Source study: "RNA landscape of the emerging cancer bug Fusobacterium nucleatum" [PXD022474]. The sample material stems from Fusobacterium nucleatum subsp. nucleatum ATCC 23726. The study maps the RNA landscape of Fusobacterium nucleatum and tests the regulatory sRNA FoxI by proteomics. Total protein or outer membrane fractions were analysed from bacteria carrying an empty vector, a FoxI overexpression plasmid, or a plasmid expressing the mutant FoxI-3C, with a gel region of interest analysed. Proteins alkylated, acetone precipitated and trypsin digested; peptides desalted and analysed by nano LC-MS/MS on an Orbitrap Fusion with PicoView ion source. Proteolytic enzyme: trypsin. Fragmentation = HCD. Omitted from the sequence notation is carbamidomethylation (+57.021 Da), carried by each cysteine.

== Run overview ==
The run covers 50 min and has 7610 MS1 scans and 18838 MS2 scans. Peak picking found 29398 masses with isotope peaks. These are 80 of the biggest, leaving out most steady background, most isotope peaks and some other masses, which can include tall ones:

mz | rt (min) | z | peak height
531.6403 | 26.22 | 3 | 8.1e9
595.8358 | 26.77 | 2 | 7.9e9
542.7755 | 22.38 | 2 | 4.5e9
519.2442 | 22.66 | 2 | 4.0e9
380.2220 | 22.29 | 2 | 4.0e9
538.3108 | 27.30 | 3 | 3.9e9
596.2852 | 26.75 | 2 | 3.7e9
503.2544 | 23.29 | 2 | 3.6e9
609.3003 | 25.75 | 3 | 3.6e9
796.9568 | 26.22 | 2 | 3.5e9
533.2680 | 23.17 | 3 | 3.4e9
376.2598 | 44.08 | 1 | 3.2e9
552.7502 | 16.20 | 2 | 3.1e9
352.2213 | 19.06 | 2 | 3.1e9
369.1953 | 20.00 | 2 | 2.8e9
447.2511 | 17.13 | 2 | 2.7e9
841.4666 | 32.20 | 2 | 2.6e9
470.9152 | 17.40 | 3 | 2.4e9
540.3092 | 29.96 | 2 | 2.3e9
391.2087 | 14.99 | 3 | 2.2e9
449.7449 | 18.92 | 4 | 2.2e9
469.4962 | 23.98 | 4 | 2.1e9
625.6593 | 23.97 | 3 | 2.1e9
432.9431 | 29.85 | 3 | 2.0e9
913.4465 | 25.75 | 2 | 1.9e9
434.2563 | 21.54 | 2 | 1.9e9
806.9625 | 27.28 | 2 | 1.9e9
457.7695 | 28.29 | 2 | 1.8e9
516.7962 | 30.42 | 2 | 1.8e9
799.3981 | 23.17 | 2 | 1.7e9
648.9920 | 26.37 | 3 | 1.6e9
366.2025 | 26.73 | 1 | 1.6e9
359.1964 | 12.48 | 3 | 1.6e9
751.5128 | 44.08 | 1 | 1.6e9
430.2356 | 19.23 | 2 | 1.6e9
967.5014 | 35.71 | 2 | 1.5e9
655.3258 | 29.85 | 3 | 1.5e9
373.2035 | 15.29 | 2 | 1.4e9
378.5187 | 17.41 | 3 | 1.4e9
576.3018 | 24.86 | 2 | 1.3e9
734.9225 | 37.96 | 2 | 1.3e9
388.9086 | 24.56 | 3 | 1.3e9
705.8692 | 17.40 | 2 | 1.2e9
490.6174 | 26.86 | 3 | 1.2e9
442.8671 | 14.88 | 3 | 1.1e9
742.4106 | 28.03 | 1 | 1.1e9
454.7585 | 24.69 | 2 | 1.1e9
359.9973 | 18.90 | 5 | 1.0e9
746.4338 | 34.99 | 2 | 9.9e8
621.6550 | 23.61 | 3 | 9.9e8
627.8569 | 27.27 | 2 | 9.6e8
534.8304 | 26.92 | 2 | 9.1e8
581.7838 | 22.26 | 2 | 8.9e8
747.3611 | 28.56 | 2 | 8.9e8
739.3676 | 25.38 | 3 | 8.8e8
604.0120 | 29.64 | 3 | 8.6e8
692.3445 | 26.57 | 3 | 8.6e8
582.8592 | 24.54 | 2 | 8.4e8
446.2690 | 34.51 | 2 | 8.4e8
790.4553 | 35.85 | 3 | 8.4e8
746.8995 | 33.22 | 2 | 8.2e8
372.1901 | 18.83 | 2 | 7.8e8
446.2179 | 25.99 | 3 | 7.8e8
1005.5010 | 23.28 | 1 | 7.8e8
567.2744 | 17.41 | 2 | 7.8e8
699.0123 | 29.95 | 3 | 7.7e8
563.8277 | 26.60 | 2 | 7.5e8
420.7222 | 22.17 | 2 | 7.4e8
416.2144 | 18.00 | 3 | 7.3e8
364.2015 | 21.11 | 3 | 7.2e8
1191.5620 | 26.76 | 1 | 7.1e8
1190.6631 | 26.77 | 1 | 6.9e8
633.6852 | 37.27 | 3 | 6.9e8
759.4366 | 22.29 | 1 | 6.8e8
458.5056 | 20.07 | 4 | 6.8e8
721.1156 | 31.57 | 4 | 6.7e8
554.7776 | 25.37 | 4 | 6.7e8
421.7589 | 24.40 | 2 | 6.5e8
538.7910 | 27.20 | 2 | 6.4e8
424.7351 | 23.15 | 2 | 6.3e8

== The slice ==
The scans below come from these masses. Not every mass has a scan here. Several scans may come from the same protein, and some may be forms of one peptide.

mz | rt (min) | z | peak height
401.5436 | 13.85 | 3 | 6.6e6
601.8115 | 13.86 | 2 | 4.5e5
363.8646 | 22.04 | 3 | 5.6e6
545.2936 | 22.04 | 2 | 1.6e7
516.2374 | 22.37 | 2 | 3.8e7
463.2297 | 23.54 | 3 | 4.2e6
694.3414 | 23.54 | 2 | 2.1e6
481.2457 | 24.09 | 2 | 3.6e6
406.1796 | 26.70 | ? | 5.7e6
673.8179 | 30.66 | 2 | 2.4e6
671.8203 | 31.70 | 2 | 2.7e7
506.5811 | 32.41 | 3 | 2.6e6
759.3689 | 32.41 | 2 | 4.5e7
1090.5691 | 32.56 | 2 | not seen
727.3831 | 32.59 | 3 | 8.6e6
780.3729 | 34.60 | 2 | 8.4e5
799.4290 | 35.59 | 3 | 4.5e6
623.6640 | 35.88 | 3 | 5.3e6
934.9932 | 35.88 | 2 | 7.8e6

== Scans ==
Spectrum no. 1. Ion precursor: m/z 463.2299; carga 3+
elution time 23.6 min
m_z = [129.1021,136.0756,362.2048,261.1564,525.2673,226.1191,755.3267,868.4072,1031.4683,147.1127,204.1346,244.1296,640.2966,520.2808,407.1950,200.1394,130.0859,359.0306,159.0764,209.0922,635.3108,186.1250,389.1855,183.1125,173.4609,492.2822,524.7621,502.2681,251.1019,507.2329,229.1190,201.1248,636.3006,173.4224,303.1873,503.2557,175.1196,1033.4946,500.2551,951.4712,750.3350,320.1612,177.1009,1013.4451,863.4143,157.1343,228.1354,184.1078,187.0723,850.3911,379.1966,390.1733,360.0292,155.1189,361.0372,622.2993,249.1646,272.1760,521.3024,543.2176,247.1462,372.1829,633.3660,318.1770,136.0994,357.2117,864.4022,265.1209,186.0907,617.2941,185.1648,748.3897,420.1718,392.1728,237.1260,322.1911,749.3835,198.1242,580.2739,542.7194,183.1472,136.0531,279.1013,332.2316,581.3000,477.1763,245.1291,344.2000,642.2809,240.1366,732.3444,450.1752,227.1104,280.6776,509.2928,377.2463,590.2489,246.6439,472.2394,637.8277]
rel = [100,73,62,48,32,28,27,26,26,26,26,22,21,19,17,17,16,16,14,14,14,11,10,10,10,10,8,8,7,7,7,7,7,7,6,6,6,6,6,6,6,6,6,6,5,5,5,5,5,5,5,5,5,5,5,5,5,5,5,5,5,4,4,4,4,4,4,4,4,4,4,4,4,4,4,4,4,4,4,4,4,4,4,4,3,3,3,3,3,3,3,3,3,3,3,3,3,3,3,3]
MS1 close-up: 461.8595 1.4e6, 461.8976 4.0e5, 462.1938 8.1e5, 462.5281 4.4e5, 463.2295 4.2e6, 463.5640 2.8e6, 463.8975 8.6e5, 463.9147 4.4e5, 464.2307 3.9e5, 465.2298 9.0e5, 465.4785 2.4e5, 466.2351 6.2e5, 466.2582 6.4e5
Peak assignments: y1 +K = 147.1127, y2 +G = 204.1346, y3 +G = 261.1564, y4 +T = 362.2048, y5 +Y = 525.2673, y6 +D = 640.2966, y7 +D = 755.3267, y8 +L = 868.4072, y9 +Y = 1031.4683, b2 +LD = 229.1190, b3 +K = 357.2117, b4 +Y = 520.2808, b5 +L = 633.3660, b6 +D = 748.3897, b7 +D = 863.4143, y1-H2O = 129.1021, y1-NH3 = 130.0859, y2-H2O = 186.1250, y3-NH3 = 244.1296, y8-H2O = 850.3911, y9-H2O 2+ = 507.2329, b4-H2O = 502.2681, b4-NH3 = 503.2557, a2 = 201.1248, a4 = 492.2822, int(TG) = 159.0764, int(YT-CO) = 237.1260, int(YT) = 265.1209, int(DKY) = 407.1950, imm(Y) = 136.0756
Best candidate: LDKYLDDYTGGK
Posterior probability: 99%
From: Serine/threonine protein kinase (HMPREF0397_2114, D5RFX9)

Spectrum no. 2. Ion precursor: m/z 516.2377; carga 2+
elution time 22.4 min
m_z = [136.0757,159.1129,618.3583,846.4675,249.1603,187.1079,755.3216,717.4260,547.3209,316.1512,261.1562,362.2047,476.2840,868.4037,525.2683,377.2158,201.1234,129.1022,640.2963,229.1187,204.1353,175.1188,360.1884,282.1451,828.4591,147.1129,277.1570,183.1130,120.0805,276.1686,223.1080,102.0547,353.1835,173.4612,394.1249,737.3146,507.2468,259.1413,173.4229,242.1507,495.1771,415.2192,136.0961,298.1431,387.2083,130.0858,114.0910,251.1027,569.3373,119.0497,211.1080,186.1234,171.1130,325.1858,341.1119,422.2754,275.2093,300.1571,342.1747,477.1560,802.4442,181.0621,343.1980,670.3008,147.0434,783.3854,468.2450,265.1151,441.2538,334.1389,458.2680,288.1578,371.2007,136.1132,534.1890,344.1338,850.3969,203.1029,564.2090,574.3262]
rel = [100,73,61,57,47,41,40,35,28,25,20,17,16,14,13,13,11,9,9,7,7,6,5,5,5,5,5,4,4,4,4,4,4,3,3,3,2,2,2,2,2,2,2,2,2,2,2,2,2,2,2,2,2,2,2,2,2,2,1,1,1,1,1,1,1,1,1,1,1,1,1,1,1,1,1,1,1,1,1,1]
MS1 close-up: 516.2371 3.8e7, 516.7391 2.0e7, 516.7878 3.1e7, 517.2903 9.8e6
Against scan 1, the neutral mass is about 356.21 Da lighter. Recurring here: that scan's y1, y2, y3, y4, y5, y6, y7 and y8. Shifted by that mass: that scan's b5 to 277.1570 (b2 here).
Peak assignments: y1 +K = 147.1129, y2 +G = 204.1353, y3 +G = 261.1562, y4 +T = 362.2047, y5 +Y = 525.2683, y6 +D = 640.2963, y7 +D = 755.3216, y8 +L = 868.4037, b2 +YL = 277.1570, y1-H2O = 129.1022, y1-NH3 = 130.0858, y2-H2O = 186.1234, y2-NH3 = 187.1079, y7-H2O = 737.3146, y8-H2O = 850.3969, b2-H2O = 259.1413, a2 = 249.1603, int(LD-CO) = 201.1234, int(LD) = 229.1187, int(DDY) = 394.1249, int(DDYT) = 495.1771, imm(Y) = 136.0757
Best candidate: YLDDYTGGK
Posterior probability: 99%
From: Serine/threonine protein kinase (HMPREF0397_2114, D5RFX9)
Probable second peptide in the scan: SVEVAAVTTR, 2+, precursor 516.79. Ions: y1 = 175.1188, y2 = 276.1686, b3 = 316.1512, y3 = 377.2158, b4 = 415.2192, y4 = 476.2840, y5 = 547.3209, y6 = 618.3583, y7 = 717.4260, y8 = 846.4675

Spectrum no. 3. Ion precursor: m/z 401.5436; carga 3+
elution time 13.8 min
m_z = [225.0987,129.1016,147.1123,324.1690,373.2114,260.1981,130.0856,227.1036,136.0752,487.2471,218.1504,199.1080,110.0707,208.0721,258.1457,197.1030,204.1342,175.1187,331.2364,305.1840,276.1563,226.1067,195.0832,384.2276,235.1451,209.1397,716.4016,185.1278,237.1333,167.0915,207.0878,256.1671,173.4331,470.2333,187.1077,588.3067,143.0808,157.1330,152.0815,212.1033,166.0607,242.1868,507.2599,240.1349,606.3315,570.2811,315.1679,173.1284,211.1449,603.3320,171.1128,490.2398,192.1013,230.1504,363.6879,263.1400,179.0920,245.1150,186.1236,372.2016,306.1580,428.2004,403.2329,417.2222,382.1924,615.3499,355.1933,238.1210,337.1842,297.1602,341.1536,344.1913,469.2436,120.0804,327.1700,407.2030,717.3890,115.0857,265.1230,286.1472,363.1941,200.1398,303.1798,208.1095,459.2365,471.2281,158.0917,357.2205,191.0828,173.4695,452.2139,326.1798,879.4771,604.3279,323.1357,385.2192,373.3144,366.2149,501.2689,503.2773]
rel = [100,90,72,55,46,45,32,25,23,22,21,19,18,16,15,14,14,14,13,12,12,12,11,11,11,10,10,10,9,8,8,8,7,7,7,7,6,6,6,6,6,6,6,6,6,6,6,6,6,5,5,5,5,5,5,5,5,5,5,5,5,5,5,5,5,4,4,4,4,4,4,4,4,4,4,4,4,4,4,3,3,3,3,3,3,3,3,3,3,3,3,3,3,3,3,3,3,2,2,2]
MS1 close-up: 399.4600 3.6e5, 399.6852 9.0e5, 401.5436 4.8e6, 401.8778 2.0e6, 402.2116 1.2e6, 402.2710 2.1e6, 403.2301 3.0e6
Peak assignments: y1 +K = 147.1123, y2 +E = 276.1563, y3 +P = 373.2114, y3 2+ = 187.1077, y4 +N = 487.2471, y5 +K = 615.3499, y6 +T = 716.4016, b2 +SH = 225.0987, b3 +V = 324.1690, y1-H2O = 129.1016, y1-NH3 = 130.0856, y2-H2O = 258.1457, y3-H2O = 355.1933, y4-H2O = 469.2436, y4-NH3 = 470.2333, b2-H2O = 207.0878, b3-H2O = 306.1580, b7-NH3 2+ = 407.2030, a2 = 197.1030, int(PE-CO) = 199.1080, int(HV-CO) = 209.1397, int(NP) = 212.1033, int(PE) = 227.1036, int(TK) = 230.1504, int(VY-CO) = 235.1451, int(HV) = 237.1333, int(VY) = 263.1400, int(TKN) = 344.1913, int(YTKN) = 507.2599, imm(H) = 110.0707, imm(Y) = 136.0752
Best candidate: SHVYTKNPEK
Posterior probability: 99%
From: Serine/threonine protein kinase (HMPREF0397_2114, D5RFX9)

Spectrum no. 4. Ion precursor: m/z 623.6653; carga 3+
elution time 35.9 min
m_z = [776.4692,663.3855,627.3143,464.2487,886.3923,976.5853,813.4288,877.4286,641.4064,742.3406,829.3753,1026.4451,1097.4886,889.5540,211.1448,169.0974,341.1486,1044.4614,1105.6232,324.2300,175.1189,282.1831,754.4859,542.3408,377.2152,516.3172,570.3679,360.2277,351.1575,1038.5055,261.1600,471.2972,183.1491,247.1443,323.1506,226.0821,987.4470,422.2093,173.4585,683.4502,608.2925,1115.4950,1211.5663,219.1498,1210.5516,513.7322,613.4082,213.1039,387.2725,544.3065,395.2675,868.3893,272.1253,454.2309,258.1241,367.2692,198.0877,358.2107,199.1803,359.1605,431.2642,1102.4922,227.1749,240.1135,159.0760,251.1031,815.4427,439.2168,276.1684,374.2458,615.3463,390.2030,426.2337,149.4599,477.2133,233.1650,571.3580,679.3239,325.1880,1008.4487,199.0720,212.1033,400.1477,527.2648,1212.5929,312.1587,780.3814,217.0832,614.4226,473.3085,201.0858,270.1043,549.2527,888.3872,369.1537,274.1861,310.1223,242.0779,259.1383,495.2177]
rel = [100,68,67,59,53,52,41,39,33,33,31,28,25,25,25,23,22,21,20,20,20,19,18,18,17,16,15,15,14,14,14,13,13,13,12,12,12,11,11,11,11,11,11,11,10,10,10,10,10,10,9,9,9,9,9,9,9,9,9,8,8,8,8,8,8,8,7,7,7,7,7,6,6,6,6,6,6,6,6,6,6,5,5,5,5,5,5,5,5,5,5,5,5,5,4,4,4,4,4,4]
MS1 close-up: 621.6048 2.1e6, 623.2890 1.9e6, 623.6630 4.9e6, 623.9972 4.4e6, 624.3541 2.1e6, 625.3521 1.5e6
Peak assignments: y1 +R = 175.1189, y2 +T = 276.1684, y3 +T = 377.2152, y4 +S = 464.2487, y5 +Y = 627.3143, y6 +D = 742.3406, y7 +S = 829.3753, y8 +G = 886.3923, y9 +T = 987.4470, y10 +G = 1044.4614, y11 +A = 1115.4950, b2 +AP = 169.0974, b3 +L = 282.1831, b4 +I = 395.2675, b5 +F = 542.3408, b6 +V = 641.4064, b7 +L = 754.4859, y2-NH3 = 259.1383, y8-H2O = 868.3893, y10-H2O = 1026.4451, y10-H2O 2+ = 513.7322, y11-H2O = 1097.4886, y11-H2O 2+ = 549.2527, y12-NH3 = 1211.5663, a4 = 367.2692, a6 = 613.4082, int(PLI) = 324.2300, int(IFV) = 360.2277, int(LIF) = 374.2458, int(FVLA) = 431.2642, int(PLIF) = 471.2972, int(PLIFV) = 570.3679, int(PLIFVL) = 683.4502
Best candidate: APLIFVLAGTGSDYSTTR
Posterior probability: 99%
From: Serine/threonine protein kinase (HMPREF0397_2114, D5RFX9)

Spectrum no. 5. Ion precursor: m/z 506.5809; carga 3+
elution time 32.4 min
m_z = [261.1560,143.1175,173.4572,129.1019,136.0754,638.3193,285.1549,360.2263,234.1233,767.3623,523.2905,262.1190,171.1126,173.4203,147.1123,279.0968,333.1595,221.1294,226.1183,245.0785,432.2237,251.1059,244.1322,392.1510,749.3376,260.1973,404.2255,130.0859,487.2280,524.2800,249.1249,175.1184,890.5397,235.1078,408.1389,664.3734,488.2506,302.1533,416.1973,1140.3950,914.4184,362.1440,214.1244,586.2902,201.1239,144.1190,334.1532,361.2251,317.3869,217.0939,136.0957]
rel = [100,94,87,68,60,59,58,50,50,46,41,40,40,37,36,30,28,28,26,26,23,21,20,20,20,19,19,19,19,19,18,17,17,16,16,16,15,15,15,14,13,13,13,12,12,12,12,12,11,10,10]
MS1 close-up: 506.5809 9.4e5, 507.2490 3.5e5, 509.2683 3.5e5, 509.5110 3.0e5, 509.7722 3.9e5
Peak assignments: y1 +K = 147.1123, y2 +N = 261.1560, y3 +V = 360.2263, y4 +Y = 523.2905, y5 +D = 638.3193, y6 +E = 767.3623, y7 +F = 914.4184, b2 +AV = 171.1126, b3 +N = 285.1549, b4 +F = 432.2237, y1-H2O = 129.1019, y1-NH3 = 130.0859, y2-NH3 = 244.1322, y6-H2O = 749.3376, b6-H2O = 586.2902, a2 = 143.1175, int(TF-CO) = 221.1294, int(NF-CO) = 234.1233, int(ED) = 245.0785, int(TF) = 249.1249, int(NF) = 262.1190, int(DY) = 279.0968, int(EDY) = 408.1389, imm(Y) = 136.0754, a2 isotope = 144.1190
Best candidate: AVNFATFEDYVNK
Posterior probability: 99%
From: Serine/threonine protein kinase (HMPREF0397_2114, D5RFX9)

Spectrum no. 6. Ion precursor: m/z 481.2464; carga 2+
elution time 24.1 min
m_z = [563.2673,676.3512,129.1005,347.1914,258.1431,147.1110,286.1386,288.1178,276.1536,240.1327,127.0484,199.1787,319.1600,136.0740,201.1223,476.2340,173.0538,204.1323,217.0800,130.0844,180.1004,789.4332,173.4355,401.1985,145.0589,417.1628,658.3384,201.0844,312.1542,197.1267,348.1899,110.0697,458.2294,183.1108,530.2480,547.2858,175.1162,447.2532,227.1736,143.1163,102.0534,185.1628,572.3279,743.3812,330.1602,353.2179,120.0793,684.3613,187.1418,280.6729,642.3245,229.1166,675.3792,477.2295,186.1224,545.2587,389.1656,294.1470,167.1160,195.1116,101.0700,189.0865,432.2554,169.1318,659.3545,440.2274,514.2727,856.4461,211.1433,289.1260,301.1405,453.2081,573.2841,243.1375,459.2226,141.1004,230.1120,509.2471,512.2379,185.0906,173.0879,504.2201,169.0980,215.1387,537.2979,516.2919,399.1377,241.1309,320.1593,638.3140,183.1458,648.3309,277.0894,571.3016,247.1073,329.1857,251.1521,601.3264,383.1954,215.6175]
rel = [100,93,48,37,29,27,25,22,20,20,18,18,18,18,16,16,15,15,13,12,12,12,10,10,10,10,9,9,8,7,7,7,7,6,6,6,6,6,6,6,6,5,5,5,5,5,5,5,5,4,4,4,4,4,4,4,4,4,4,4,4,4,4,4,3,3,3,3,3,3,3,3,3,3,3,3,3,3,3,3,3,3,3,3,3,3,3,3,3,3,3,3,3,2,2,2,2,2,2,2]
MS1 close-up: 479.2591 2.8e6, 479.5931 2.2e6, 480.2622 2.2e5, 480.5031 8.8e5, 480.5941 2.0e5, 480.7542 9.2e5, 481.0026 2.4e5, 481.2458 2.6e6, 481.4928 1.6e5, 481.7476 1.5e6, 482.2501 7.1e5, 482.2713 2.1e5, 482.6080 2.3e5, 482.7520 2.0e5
Peak assignments: y1 +K = 147.1110, y2 +E = 276.1536, y3 +A = 347.1914, y4 +E = 476.2340, y5 +S = 563.2673, y6 +L = 676.3512, y7 +I = 789.4332, b2 +GD = 173.0538, b3 +I = 286.1386, y1-H2O = 129.1005, y1-NH3 = 130.0844, y3-H2O = 329.1857, y3-NH3 = 330.1602, y4-H2O = 458.2294, y4-NH3 2+ = 230.1120, y5-H2O = 545.2587, y6-H2O = 658.3384, a2 = 145.0589, a3 = 258.1431, int(LS-H2O) = 183.1108, int(SE-CO) = 189.0865, int(IL-CO) = 199.1787, int(EA) = 201.0844, int(LS) = 201.1223, int(SE) = 217.0800, int(IL) = 227.1736, int(DI) = 229.1166, int(SEA) = 288.1178, int(LSEA) = 401.1985, int(SEAE) = 417.1628, imm(E) = 102.0534
Best candidate: GDILSEAEK
Posterior probability: 99%
From: Serine/threonine protein kinase (HMPREF0397_2114, D5RFX9)

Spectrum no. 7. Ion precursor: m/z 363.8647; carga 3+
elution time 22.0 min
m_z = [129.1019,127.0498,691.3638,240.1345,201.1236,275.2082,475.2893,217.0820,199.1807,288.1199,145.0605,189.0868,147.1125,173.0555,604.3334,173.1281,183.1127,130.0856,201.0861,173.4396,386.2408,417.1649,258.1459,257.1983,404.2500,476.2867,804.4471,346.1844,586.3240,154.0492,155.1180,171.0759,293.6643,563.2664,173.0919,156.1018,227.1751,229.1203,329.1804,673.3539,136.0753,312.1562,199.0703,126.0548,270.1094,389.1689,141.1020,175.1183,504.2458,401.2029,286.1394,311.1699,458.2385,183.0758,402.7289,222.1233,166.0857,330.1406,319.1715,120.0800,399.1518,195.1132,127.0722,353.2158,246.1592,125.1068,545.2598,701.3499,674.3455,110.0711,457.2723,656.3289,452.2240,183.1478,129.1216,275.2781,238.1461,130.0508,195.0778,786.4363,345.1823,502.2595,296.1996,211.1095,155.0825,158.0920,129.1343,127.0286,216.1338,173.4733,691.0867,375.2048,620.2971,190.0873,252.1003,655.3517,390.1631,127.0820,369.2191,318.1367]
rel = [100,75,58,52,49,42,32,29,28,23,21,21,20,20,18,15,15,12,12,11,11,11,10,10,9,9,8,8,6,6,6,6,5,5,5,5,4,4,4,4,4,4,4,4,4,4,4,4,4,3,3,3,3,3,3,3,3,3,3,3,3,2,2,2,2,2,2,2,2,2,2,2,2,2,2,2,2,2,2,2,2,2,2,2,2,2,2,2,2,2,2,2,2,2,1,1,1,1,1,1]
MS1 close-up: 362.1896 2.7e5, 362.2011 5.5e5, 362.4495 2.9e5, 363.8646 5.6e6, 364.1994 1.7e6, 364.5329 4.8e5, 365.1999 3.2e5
Relative to scan 6, the neutral mass is about 128.09 Da heavier. The peaks in common include that scan's b2, b3 and y1. Moved by the same mass: that scan's y2 to 404.2500 (y3 here), y3 to 475.2893 (y4 here), y4 to 604.3334 (y5 here), y5 to 691.3638 (y6 here), y6 to 804.4471 (y7 here).
Peak assignments: y1 +K = 147.1125, y2 +K = 275.2082, y3 +E = 404.2500, y4 +A = 475.2893, y4 2+ = 238.1461, y5 +E = 604.3334, y6 +S = 691.3638, y6 2+ = 346.1844, y7 +L = 804.4471, y7 2+ = 402.7289, b2 +GD = 173.0555, b3 +I = 286.1394, y1-H2O = 129.1019, y1-NH3 = 130.0856, y2-H2O = 257.1983, y3-H2O = 386.2408, y4-H2O = 457.2723, y5-H2O = 586.3240, y5-H2O 2+ = 293.6643, y6-H2O = 673.3539, y7-H2O = 786.4363, a2 = 145.0605, a3 = 258.1459, int(SEA-H2O) = 270.1094, int(SEA) = 288.1199, int(AEK-H2O) = 311.1699, int(AEK) = 329.1804, int(LSEA) = 401.2029, int(SEAE) = 417.1649
Best candidate: GDILSEAEKK
Posterior probability: 99%
From: Serine/threonine protein kinase (HMPREF0397_2114, D5RFX9)

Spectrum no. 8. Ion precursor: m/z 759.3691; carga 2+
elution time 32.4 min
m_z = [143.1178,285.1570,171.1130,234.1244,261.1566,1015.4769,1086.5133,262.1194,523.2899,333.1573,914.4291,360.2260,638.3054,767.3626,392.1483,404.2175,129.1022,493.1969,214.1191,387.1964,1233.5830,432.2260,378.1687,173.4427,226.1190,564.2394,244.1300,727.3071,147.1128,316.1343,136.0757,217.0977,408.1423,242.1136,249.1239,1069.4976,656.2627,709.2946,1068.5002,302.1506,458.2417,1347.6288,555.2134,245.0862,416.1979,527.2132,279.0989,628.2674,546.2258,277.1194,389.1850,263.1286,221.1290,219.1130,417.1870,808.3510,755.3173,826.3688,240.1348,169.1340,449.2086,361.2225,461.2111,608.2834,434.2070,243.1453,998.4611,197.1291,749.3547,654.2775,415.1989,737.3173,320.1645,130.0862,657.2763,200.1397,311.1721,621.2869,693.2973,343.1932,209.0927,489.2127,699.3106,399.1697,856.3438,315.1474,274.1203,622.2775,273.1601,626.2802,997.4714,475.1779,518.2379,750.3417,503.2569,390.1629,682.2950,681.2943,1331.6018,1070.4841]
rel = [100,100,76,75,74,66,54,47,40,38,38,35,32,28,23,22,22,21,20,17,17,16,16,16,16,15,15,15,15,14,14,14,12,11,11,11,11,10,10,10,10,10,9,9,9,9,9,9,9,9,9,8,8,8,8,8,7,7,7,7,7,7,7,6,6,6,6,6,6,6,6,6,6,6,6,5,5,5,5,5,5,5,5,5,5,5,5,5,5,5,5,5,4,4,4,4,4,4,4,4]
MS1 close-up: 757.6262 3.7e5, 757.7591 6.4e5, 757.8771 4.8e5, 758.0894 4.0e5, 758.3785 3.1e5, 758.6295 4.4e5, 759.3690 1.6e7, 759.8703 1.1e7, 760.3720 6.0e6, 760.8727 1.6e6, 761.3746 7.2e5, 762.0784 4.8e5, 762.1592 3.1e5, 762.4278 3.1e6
Same neutral mass as scan 5, in a different charge state and at about the same time. Recurring here: that scan's b3, b4, y1, y2, y3, y4, y6 and y7.
Peak assignments: y1 +K = 147.1128, y2 +N = 261.1566, y3 +V = 360.2260, y4 +Y = 523.2899, y6 +ED = 767.3626, y7 +F = 914.4291, y8 +T = 1015.4769, y9 +A = 1086.5133, y10 +F = 1233.5830, y11 +N = 1347.6288, b2 +AV = 171.1130, b3 +N = 285.1570, b4 +F = 432.2260, y1-H2O = 129.1022, y1-NH3 = 130.0862, y2-H2O = 243.1453, y2-NH3 = 244.1300, y5-NH3 = 621.2869, y6-H2O = 749.3547, y7-NH3 2+ = 449.2086, y8-H2O = 997.4714, y9-H2O = 1068.5002, y9-NH3 = 1069.4976, b4-NH3 = 415.1989, a2 = 143.1178, int(VN) = 214.1191, int(FA) = 219.1130, int(TF-CO) = 221.1290, int(NF-CO) = 234.1244, int(TF) = 249.1239, int(NF) = 262.1194, int(FE) = 277.1194, int(DY) = 279.0989, int(FAT-H2O) = 302.1506, int(FAT) = 320.1645, int(NFA) = 333.1573, int(TFE) = 378.1687, int(FED) = 392.1483, int(EDY) = 408.1423, int(NFAT) = 434.2070, int(TFED) = 493.1969, int(FEDY) = 555.2134, imm(Y) = 136.0757
Best candidate: AVNFATFEDYVNK
Posterior probability: 99%
From: Serine/threonine protein kinase (HMPREF0397_2114, D5RFX9)

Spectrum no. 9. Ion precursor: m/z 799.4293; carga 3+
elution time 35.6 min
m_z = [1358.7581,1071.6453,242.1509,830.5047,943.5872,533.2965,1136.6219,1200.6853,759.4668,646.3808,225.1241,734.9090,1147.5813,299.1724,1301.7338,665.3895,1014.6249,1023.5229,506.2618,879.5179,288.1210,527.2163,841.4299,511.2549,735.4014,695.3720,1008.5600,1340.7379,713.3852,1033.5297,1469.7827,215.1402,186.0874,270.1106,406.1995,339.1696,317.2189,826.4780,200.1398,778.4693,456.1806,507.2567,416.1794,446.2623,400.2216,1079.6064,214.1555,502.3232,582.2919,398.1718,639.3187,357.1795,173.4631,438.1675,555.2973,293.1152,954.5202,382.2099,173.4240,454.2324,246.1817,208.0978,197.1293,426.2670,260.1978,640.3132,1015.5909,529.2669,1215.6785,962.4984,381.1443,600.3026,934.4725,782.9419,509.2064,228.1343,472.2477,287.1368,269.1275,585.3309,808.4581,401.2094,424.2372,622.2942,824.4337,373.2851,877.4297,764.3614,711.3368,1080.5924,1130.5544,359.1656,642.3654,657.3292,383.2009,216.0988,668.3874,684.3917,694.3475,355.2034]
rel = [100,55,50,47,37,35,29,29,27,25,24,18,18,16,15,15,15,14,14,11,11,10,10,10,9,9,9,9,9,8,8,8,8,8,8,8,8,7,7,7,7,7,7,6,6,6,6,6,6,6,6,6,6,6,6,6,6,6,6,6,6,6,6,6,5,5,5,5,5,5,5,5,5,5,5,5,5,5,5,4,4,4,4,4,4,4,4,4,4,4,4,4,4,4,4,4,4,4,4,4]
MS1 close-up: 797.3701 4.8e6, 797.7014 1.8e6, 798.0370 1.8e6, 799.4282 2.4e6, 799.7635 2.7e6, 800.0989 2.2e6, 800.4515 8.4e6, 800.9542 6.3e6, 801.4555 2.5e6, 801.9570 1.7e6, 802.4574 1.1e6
Peak assignments: y2 +IK = 260.1978, y3 +I = 373.2851, y4 +E = 502.3232, y5 +Y = 665.3895, y6 +I = 778.4693, y7 +T = 879.5179, y8 +E = 1008.5600, y9 +A = 1079.6064, y10 +G = 1136.6219, b8 2+ = 400.2216, b9 +Y = 962.4984, b10 +A = 1033.5297, b11 +N = 1147.5813, b11-NH3 = 1130.5544
Best candidate: VKGGLTNEYANIGAETIYEIIK
Posterior probability: 90%
From: Serine/threonine protein kinase (HMPREF0397_2114, D5RFX9)

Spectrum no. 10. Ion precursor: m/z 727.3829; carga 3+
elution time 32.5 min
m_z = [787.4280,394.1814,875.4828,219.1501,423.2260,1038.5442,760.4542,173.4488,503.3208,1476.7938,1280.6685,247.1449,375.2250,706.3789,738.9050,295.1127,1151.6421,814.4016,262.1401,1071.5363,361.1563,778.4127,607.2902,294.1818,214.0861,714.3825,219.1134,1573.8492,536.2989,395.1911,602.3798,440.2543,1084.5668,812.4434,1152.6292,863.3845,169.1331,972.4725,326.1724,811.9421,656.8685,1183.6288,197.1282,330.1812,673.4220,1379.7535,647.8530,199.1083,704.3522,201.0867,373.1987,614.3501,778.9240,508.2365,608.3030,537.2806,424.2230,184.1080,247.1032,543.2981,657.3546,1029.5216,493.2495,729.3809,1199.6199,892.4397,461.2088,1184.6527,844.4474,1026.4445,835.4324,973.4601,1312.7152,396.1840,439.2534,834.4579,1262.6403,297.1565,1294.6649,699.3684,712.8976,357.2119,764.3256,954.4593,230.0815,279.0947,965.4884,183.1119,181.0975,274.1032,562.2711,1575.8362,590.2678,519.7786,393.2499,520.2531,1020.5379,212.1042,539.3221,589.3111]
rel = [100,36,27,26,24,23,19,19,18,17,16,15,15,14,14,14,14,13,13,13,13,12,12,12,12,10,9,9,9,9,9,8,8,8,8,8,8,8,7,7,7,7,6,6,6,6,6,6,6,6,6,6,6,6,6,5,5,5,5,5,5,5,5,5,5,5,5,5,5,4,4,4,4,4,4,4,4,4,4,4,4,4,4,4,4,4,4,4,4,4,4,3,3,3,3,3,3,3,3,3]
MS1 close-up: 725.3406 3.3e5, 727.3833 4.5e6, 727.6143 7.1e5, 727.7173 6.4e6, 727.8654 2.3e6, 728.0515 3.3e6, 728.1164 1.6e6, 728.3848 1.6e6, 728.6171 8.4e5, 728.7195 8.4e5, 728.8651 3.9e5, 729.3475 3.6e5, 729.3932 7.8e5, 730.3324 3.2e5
Peak assignments: y2 +DK = 262.1401, y3 +L = 375.2250, y4 +K = 503.3208, y5 +V = 602.3798, y6 +A = 673.4220, y7 +S = 760.4542, y8 +D = 875.4828, y9 +Y = 1038.5442, y9 2+ = 519.7786, y10 +L = 1151.6421, y11 +E = 1280.6685, y12 +V = 1379.7535, y13 +P = 1476.7938, y13 2+ = 738.9050, y14 +P = 1573.8492, y14 2+ = 787.4280, y15 2+ +N = 844.4474, b2 +VF = 247.1449, b3 +M(ox) = 394.1814, b4 +V = 493.2495, b5 +N = 607.2902, b6 +P = 704.3522, b9 +PVE = 1029.5216, y3-H2O = 357.2119, y9-H2O = 1020.5379, y11-H2O = 1262.6403, y14-H2O 2+ = 778.4127, y14-NH3 2+ = 778.9240, y15-H2O 2+ = 835.4324, b3-CH4SO = 330.1812, b5-NH3 = 590.2678, a2 = 219.1501, int(PV-CO) = 169.1331, int(NP-CO) = 184.1080, int(PV) = 197.1282, int(NP) = 212.1042, int(DSA) = 274.1032, int(PPV) = 294.1818, int(FM(ox)) = 295.1127, int(PVE) = 326.1724, int(M(ox)VN) = 361.1563, int(PPVE) = 423.2260, int(PVEL) = 439.2534, int(PPVELY) = 699.3684
Best candidate: VFM(ox)VNPPVELYDSAVKLDK
Posterior probability: 99%
From: Serine/threonine protein kinase (HMPREF0397_2114, D5RFX9)

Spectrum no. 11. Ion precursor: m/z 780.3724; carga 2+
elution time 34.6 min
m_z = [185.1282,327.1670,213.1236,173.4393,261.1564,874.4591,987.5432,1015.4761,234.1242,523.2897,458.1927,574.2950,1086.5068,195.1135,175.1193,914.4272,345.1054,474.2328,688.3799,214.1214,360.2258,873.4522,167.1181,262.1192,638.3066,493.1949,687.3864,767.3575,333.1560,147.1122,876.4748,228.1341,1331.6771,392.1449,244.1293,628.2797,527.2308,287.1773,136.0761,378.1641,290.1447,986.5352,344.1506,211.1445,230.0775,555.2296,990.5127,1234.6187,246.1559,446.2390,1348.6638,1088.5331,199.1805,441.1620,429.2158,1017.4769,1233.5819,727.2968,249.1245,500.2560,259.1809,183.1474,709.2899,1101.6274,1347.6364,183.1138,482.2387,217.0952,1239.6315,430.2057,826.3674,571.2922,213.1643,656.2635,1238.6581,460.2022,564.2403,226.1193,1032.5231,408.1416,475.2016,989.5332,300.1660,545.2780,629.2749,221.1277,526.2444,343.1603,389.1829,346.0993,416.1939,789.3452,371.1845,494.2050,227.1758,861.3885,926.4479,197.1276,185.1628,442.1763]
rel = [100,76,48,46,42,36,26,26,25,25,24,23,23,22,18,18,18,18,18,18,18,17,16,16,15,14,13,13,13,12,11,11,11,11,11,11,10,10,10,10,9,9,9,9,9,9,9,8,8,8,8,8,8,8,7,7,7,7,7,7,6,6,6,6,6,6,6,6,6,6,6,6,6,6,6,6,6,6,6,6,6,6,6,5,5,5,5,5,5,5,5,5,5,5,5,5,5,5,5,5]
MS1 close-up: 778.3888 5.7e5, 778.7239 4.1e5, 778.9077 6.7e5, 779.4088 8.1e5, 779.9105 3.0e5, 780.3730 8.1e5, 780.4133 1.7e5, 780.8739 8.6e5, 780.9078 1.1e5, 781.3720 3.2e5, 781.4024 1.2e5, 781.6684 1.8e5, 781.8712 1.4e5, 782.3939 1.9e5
Compared with scan 8, this peptide measures about 42.01 Da heavier. Shared peaks include scan 8's y3, y4, y6, y7, y8, y9, y10 and y11. Shifted by that mass: that scan's b2 to 213.1236, b3 to 327.1670, b4 to 474.2328.
Peak assignments: y1 +K = 147.1122, y2 +N = 261.1564, y3 +V = 360.2258, y4 +Y = 523.2897, y5 +D = 638.3066, y6 +E = 767.3575, y7 +F = 914.4272, y8 +T = 1015.4761, y9 +A = 1086.5068, y10 +F = 1233.5819, y11 +N = 1347.6364, b2 +(ac)-AV = 213.1236, b3 +N = 327.1670, b4 +F = 474.2328, b5 +A = 545.2780, y2-NH3 = 244.1293, b2-H2O = 195.1135, a2 = 185.1282, a4 = 446.2390, int(NFA) = 333.1560, int(TFE) = 378.1641, int(FED) = 392.1449, int(EDY) = 408.1416, int(TFED) = 493.1949, imm(Y) = 136.0761
Best candidate: (ac)-AVNFATFEDYVNK
Posterior probability: 90%
From: Serine/threonine protein kinase (HMPREF0397_2114, D5RFX9)

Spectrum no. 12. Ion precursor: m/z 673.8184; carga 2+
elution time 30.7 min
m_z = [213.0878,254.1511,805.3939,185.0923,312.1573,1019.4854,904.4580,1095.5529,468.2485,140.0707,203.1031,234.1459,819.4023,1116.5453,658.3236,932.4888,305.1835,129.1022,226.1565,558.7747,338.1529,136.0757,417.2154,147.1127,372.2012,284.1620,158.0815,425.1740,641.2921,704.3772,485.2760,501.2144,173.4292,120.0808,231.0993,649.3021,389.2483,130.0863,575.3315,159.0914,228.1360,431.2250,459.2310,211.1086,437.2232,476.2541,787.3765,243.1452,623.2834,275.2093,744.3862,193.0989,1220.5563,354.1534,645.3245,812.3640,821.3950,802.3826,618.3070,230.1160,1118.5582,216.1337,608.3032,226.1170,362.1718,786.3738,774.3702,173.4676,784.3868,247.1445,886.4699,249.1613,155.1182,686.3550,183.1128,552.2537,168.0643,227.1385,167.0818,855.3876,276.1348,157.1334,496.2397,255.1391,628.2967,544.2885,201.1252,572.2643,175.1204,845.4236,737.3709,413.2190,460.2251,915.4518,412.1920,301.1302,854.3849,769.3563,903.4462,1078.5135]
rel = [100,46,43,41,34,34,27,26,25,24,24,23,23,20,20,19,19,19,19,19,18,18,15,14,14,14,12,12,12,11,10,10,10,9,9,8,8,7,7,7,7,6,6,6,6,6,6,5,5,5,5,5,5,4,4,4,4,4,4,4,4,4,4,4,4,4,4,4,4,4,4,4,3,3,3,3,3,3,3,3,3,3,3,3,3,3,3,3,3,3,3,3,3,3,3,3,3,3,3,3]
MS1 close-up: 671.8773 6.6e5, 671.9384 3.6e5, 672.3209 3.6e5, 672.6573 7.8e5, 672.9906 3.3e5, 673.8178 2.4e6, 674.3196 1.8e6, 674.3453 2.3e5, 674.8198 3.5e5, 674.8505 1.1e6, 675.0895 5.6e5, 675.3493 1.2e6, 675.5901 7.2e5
Peak assignments: y1 +K = 147.1127, y2 +S = 234.1459, y3 +A = 305.1835, y4 +Y = 468.2485, y5 +W(kyn) = 658.3236, y6 +F = 805.3939, y7 +V = 904.4580, y8 +D = 1019.4854, y9 +P = 1116.5453, y9 2+ = 558.7747, b2 +ET = 231.0993, y1-H2O = 129.1022, y1-NH3 = 130.0863, y2-H2O = 216.1337, y5-NH3 = 641.2921, y6-H2O = 787.3765, b2-H2O = 213.0878, b4-H2O = 425.1740, a2 = 203.1031, int(VF) = 247.1445, int(PDV) = 312.1573, int(FW(kyn)) = 338.1529, int(DVF) = 362.1718, int(VFW(kyn)) = 437.2232, int(FW(kyn)Y) = 501.2144, int(PDVFW(kyn)) = 649.3021, int(PDVFW(kyn)Y) = 812.3640, imm(F) = 120.0808, imm(Y) = 136.0757, imm(W) = 159.0914
Best candidate: ETPDVFW(kyn)YASK
Posterior probability: 90%
From: Serine/threonine protein kinase (HMPREF0397_2114, D5RFX9)

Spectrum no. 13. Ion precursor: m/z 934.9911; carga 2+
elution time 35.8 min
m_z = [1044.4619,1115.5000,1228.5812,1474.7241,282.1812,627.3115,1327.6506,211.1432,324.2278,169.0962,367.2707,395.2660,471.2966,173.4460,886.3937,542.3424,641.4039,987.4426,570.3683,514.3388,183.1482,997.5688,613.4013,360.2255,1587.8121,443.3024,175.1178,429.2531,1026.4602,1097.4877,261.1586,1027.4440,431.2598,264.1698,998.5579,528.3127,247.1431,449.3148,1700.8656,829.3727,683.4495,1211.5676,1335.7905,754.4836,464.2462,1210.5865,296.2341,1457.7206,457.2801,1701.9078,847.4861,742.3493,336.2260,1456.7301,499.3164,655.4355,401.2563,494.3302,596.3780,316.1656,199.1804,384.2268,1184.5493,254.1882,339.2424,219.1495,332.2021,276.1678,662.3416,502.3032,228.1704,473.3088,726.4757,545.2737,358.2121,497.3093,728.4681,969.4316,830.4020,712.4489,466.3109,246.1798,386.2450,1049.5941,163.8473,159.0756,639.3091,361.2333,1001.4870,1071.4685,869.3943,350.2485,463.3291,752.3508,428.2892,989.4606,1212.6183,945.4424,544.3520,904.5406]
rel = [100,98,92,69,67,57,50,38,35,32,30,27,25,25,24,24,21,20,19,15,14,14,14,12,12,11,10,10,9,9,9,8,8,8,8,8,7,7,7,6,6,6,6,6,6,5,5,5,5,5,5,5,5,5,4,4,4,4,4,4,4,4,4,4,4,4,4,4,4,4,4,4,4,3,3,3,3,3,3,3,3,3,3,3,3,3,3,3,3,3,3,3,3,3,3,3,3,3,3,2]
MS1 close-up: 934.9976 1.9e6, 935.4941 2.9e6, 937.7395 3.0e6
Same neutral mass as scan 4, in a different charge state and at about the same time. The peaks in common include scan 4's y4, y5, y6, y7, y8, y9, y10 and y11.
Peak assignments: y1 +R = 175.1178, y2 +T = 276.1678, y4 +ST = 464.2462, y5 +Y = 627.3115, y6 +D = 742.3493, y7 +S = 829.3727, y8 +G = 886.3937, y9 +T = 987.4426, y10 +G = 1044.4619, y11 +A = 1115.5000, y12 +L = 1228.5812, y13 +V = 1327.6506, y14 +F = 1474.7241, y15 +I = 1587.8121, b2 +AP = 169.0962, b3 +L = 282.1812, b4 +I = 395.2660, b5 +F = 542.3424, b6 +V = 641.4039, b7 +L = 754.4836, y9-H2O = 969.4316, y10-H2O = 1026.4602, y10-NH3 = 1027.4440, y11-H2O = 1097.4877, y12-H2O = 1210.5865, y12-NH3 = 1211.5676, y14-H2O = 1456.7301, b3-H2O = 264.1698, a3 = 254.1882, a4 = 367.2707, a5 = 514.3388, int(GT) = 159.0756, int(PL-CO) = 183.1482, int(PL) = 211.1432, int(FV-CO) = 219.1495, int(FV) = 247.1431, int(IF) = 261.1586, int(PLI) = 324.2278, int(PLIF) = 471.2966, int(PLIFV) = 570.3683, int(PLIFVL) = 683.4495
Best candidate: APLIFVLAGTGSDYSTTR
Posterior probability: 99%
From: Serine/threonine protein kinase (HMPREF0397_2114, D5RFX9)

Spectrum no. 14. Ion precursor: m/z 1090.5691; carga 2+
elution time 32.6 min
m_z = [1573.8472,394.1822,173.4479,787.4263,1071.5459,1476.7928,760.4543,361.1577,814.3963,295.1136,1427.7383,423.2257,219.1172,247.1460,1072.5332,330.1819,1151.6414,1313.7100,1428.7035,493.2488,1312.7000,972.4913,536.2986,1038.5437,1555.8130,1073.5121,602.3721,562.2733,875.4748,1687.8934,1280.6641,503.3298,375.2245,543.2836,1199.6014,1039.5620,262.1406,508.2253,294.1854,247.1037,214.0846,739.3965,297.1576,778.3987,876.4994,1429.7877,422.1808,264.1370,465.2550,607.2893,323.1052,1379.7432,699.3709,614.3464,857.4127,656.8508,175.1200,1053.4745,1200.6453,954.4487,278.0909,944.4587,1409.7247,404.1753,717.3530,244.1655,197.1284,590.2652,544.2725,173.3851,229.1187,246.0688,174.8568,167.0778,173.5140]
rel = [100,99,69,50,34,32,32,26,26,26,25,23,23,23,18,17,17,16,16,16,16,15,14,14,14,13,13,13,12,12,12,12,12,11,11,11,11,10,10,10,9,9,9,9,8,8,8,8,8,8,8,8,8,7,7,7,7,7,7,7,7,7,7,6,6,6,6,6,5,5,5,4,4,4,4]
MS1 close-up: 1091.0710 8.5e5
Same neutral mass as scan 10, in a different charge state and at about the same time. Recurring here: scan 10's y8, y9, y10, y11, y12, y13, y14 and y14 2+.
Peak assignments: y2 +DK = 262.1406, y3 +L = 375.2245, y7 = 760.4543, y8 +D = 875.4748, y9 +Y = 1038.5437, y10 +L = 1151.6414, y11 +E = 1280.6641, y12 +V = 1379.7432, y13 +P = 1476.7928, y14 +P = 1573.8472, y14 2+ = 787.4263, y15 +N = 1687.8934, b2 +VF = 247.1460, b3 +M(ox) = 394.1822, b4 +V = 493.2488, b5 +N = 607.2893, y14-H2O = 1555.8130, b3-CH4SO = 330.1819, b5-NH3 = 590.2652, a4 = 465.2550, int(PV) = 197.1284, int(VE) = 229.1187, int(FM(ox)) = 295.1136, int(PPVE) = 423.2257, int(FM(ox)VN) = 508.2253, int(PPVELY) = 699.3709
Best candidate: VFM(ox)VNPPVELYDSAVKLDK
Posterior probability: 99%
From: Serine/threonine protein kinase (HMPREF0397_2114, D5RFX9)

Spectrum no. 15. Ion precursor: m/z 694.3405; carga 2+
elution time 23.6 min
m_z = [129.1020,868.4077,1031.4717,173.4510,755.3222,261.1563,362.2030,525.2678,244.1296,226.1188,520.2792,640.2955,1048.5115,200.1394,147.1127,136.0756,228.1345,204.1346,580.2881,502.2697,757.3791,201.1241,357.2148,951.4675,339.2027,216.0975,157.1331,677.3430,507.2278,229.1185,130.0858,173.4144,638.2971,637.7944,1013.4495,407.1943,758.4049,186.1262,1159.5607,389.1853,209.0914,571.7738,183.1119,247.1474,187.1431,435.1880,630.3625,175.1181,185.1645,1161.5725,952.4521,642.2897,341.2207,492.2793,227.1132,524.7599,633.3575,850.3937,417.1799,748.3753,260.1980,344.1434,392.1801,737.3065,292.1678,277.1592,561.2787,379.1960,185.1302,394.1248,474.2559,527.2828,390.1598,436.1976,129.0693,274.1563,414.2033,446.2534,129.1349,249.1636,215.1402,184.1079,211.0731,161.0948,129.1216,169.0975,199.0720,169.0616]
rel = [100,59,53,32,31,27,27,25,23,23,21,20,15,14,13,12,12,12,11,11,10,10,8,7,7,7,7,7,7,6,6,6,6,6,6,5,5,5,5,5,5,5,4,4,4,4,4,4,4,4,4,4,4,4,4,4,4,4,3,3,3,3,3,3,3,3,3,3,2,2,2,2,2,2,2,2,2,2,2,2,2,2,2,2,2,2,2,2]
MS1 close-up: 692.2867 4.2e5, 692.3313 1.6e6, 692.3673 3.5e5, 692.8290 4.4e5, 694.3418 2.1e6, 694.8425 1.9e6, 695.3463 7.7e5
The same neutral mass as scan 1, at another charge and at about the same time. The peaks in common include that scan's y2, y3, y4, y5, y6, y7, y8 and y9.
Peak assignments: y1 +K = 147.1127, y2 +G = 204.1346, y3 +G = 261.1563, y4 +T = 362.2030, y5 +Y = 525.2678, y6 +D = 640.2955, y7 +D = 755.3222, y8 +L = 868.4077, y9 +Y = 1031.4717, y10 +K = 1159.5607, y10 2+ = 580.2881, y11 2+ +D = 637.7944, b2 +LD = 229.1185, b3 +K = 357.2148, b4 +Y = 520.2792, b5 +L = 633.3575, y1-H2O = 129.1020, y1-NH3 = 130.0858, y2-H2O = 186.1262, y3-NH3 = 244.1296, y7-H2O = 737.3065, y8-H2O = 850.3937, y9-H2O = 1013.4495, y9-H2O 2+ = 507.2278, y10-NH3 2+ = 571.7738, b3-H2O = 339.2027, b4-H2O = 502.2697, a2 = 201.1241, a4 = 492.2793, int(TGG) = 216.0975, int(KY) = 292.1678, int(LDD) = 344.1434, int(YLD) = 392.1801, int(DDY) = 394.1248, int(DKY) = 407.1943, imm(Y) = 136.0756, y11 2+ isotope = 638.2971
Best candidate: LDKYLDDYTGGK
Posterior probability: 99%
From: Serine/threonine protein kinase (HMPREF0397_2114, D5RFX9)

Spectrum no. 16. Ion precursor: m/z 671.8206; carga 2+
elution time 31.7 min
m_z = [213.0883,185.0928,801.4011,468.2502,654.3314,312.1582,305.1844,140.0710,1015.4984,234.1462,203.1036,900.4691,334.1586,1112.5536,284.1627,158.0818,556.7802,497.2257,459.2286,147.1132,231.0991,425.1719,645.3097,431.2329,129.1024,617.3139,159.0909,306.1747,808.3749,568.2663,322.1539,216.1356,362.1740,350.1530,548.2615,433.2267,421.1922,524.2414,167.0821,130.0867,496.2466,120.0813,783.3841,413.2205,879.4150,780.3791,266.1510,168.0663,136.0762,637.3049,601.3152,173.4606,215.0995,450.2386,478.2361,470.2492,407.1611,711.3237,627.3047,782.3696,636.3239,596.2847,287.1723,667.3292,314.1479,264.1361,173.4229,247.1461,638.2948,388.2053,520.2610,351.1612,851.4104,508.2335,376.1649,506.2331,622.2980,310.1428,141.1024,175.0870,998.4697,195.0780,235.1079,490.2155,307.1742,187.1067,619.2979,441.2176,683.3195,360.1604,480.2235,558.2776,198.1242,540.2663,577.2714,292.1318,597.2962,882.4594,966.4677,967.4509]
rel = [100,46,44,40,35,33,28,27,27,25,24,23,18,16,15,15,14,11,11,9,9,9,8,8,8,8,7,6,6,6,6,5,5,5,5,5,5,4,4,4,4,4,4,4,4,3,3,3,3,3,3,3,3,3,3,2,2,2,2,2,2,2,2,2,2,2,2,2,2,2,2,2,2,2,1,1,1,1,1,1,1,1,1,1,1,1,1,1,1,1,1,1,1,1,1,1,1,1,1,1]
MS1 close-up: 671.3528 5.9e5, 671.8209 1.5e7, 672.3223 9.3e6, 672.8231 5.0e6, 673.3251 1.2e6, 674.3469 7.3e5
Relative to scan 12, this peptide measures about 4.00 Da lighter. Shared peaks include scan 12's b2, y1, y2, y3 and y4. Shifted by that mass: scan 12's y5 to 654.3314, y6 to 801.4011, y7 to 900.4691, y8 to 1015.4984, y9 to 1112.5536.
Peak assignments: y1 +K = 147.1132, y2 +S = 234.1462, y3 +A = 305.1844, y4 +Y = 468.2502, y5 +W = 654.3314, y6 +F = 801.4011, y7 +V = 900.4691, y8 +D = 1015.4984, y9 +P = 1112.5536, y9 2+ = 556.7802, b2 +ET = 231.0991, y1-H2O = 129.1024, y1-NH3 = 130.0867, y2-H2O = 216.1356, y3-H2O = 287.1723, y4-H2O = 450.2386, y5-H2O = 636.3239, y5-NH3 = 637.3049, y6-H2O = 783.3841, y7-H2O = 882.4594, y8-NH3 = 998.4697, y9-NH3 2+ = 548.2615, b2-H2O = 213.0883, b3-H2O = 310.1428, b4-H2O = 425.1719, b5-H2O = 524.2414, a2 = 203.1036, int(YA) = 235.1079, int(VF) = 247.1461, int(PDV) = 312.1582, int(FW) = 334.1586, int(WY) = 350.1530, int(DVF) = 362.1740, int(WYA) = 421.1922, int(VFW) = 433.2267, int(PDVF) = 459.2286, int(FWY) = 497.2257, int(PDVFW) = 645.3097, int(PDVFWY) = 808.3749, imm(F) = 120.0813, imm(Y) = 136.0762, imm(W) = 159.0909
Best candidate: ETPDVFWYASK
Posterior probability: 99%
From: Serine/threonine protein kinase (HMPREF0397_2114, D5RFX9)

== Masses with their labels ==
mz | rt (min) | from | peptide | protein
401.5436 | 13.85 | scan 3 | SHVYTKNPEK | Serine/threonine protein kinase (D5RFX9)
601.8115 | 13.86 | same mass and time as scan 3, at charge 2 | SHVYTKNPEK | Serine/threonine protein kinase (D5RFX9)
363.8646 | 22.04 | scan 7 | GDILSEAEKK | Serine/threonine protein kinase (D5RFX9)
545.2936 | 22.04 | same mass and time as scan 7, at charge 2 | GDILSEAEKK | Serine/threonine protein kinase (D5RFX9)
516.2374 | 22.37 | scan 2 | YLDDYTGGK | Serine/threonine protein kinase (D5RFX9)
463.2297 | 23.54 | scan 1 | LDKYLDDYTGGK | Serine/threonine protein kinase (D5RFX9)
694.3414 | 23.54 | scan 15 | LDKYLDDYTGGK | Serine/threonine protein kinase (D5RFX9)
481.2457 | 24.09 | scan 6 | GDILSEAEK | Serine/threonine protein kinase (D5RFX9)
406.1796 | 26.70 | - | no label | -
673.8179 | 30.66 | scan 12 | ETPDVFW(kyn)YASK | Serine/threonine protein kinase (D5RFX9)
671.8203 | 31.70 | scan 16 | ETPDVFWYASK | Serine/threonine protein kinase (D5RFX9)
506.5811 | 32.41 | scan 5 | AVNFATFEDYVNK | Serine/threonine protein kinase (D5RFX9)
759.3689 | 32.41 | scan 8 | AVNFATFEDYVNK | Serine/threonine protein kinase (D5RFX9)
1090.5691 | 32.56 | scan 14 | VFM(ox)VNPPVELYDSAVKLDK | Serine/threonine protein kinase (D5RFX9)
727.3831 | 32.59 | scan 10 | VFM(ox)VNPPVELYDSAVKLDK | Serine/threonine protein kinase (D5RFX9)
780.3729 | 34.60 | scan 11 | (ac)-AVNFATFEDYVNK | Serine/threonine protein kinase (D5RFX9)
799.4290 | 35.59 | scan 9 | VKGGLTNEYANIGAETIYEIIK | Serine/threonine protein kinase (D5RFX9)
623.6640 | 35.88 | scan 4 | APLIFVLAGTGSDYSTTR | Serine/threonine protein kinase (D5RFX9)
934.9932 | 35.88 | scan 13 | APLIFVLAGTGSDYSTTR | Serine/threonine protein kinase (D5RFX9)

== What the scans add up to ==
- Scans 1, 2, 3, 4, 5, 6, 7, 8, 9, 10, 11, 12, 13, 14, 15 and 16: 10 peptides of Serine/threonine protein kinase (HMPREF0397_2114, D5RFX9). These scans cover residues 62-72, 85-102, 198-225, 240-271, 295-304 and 317-329 of its 427 residues.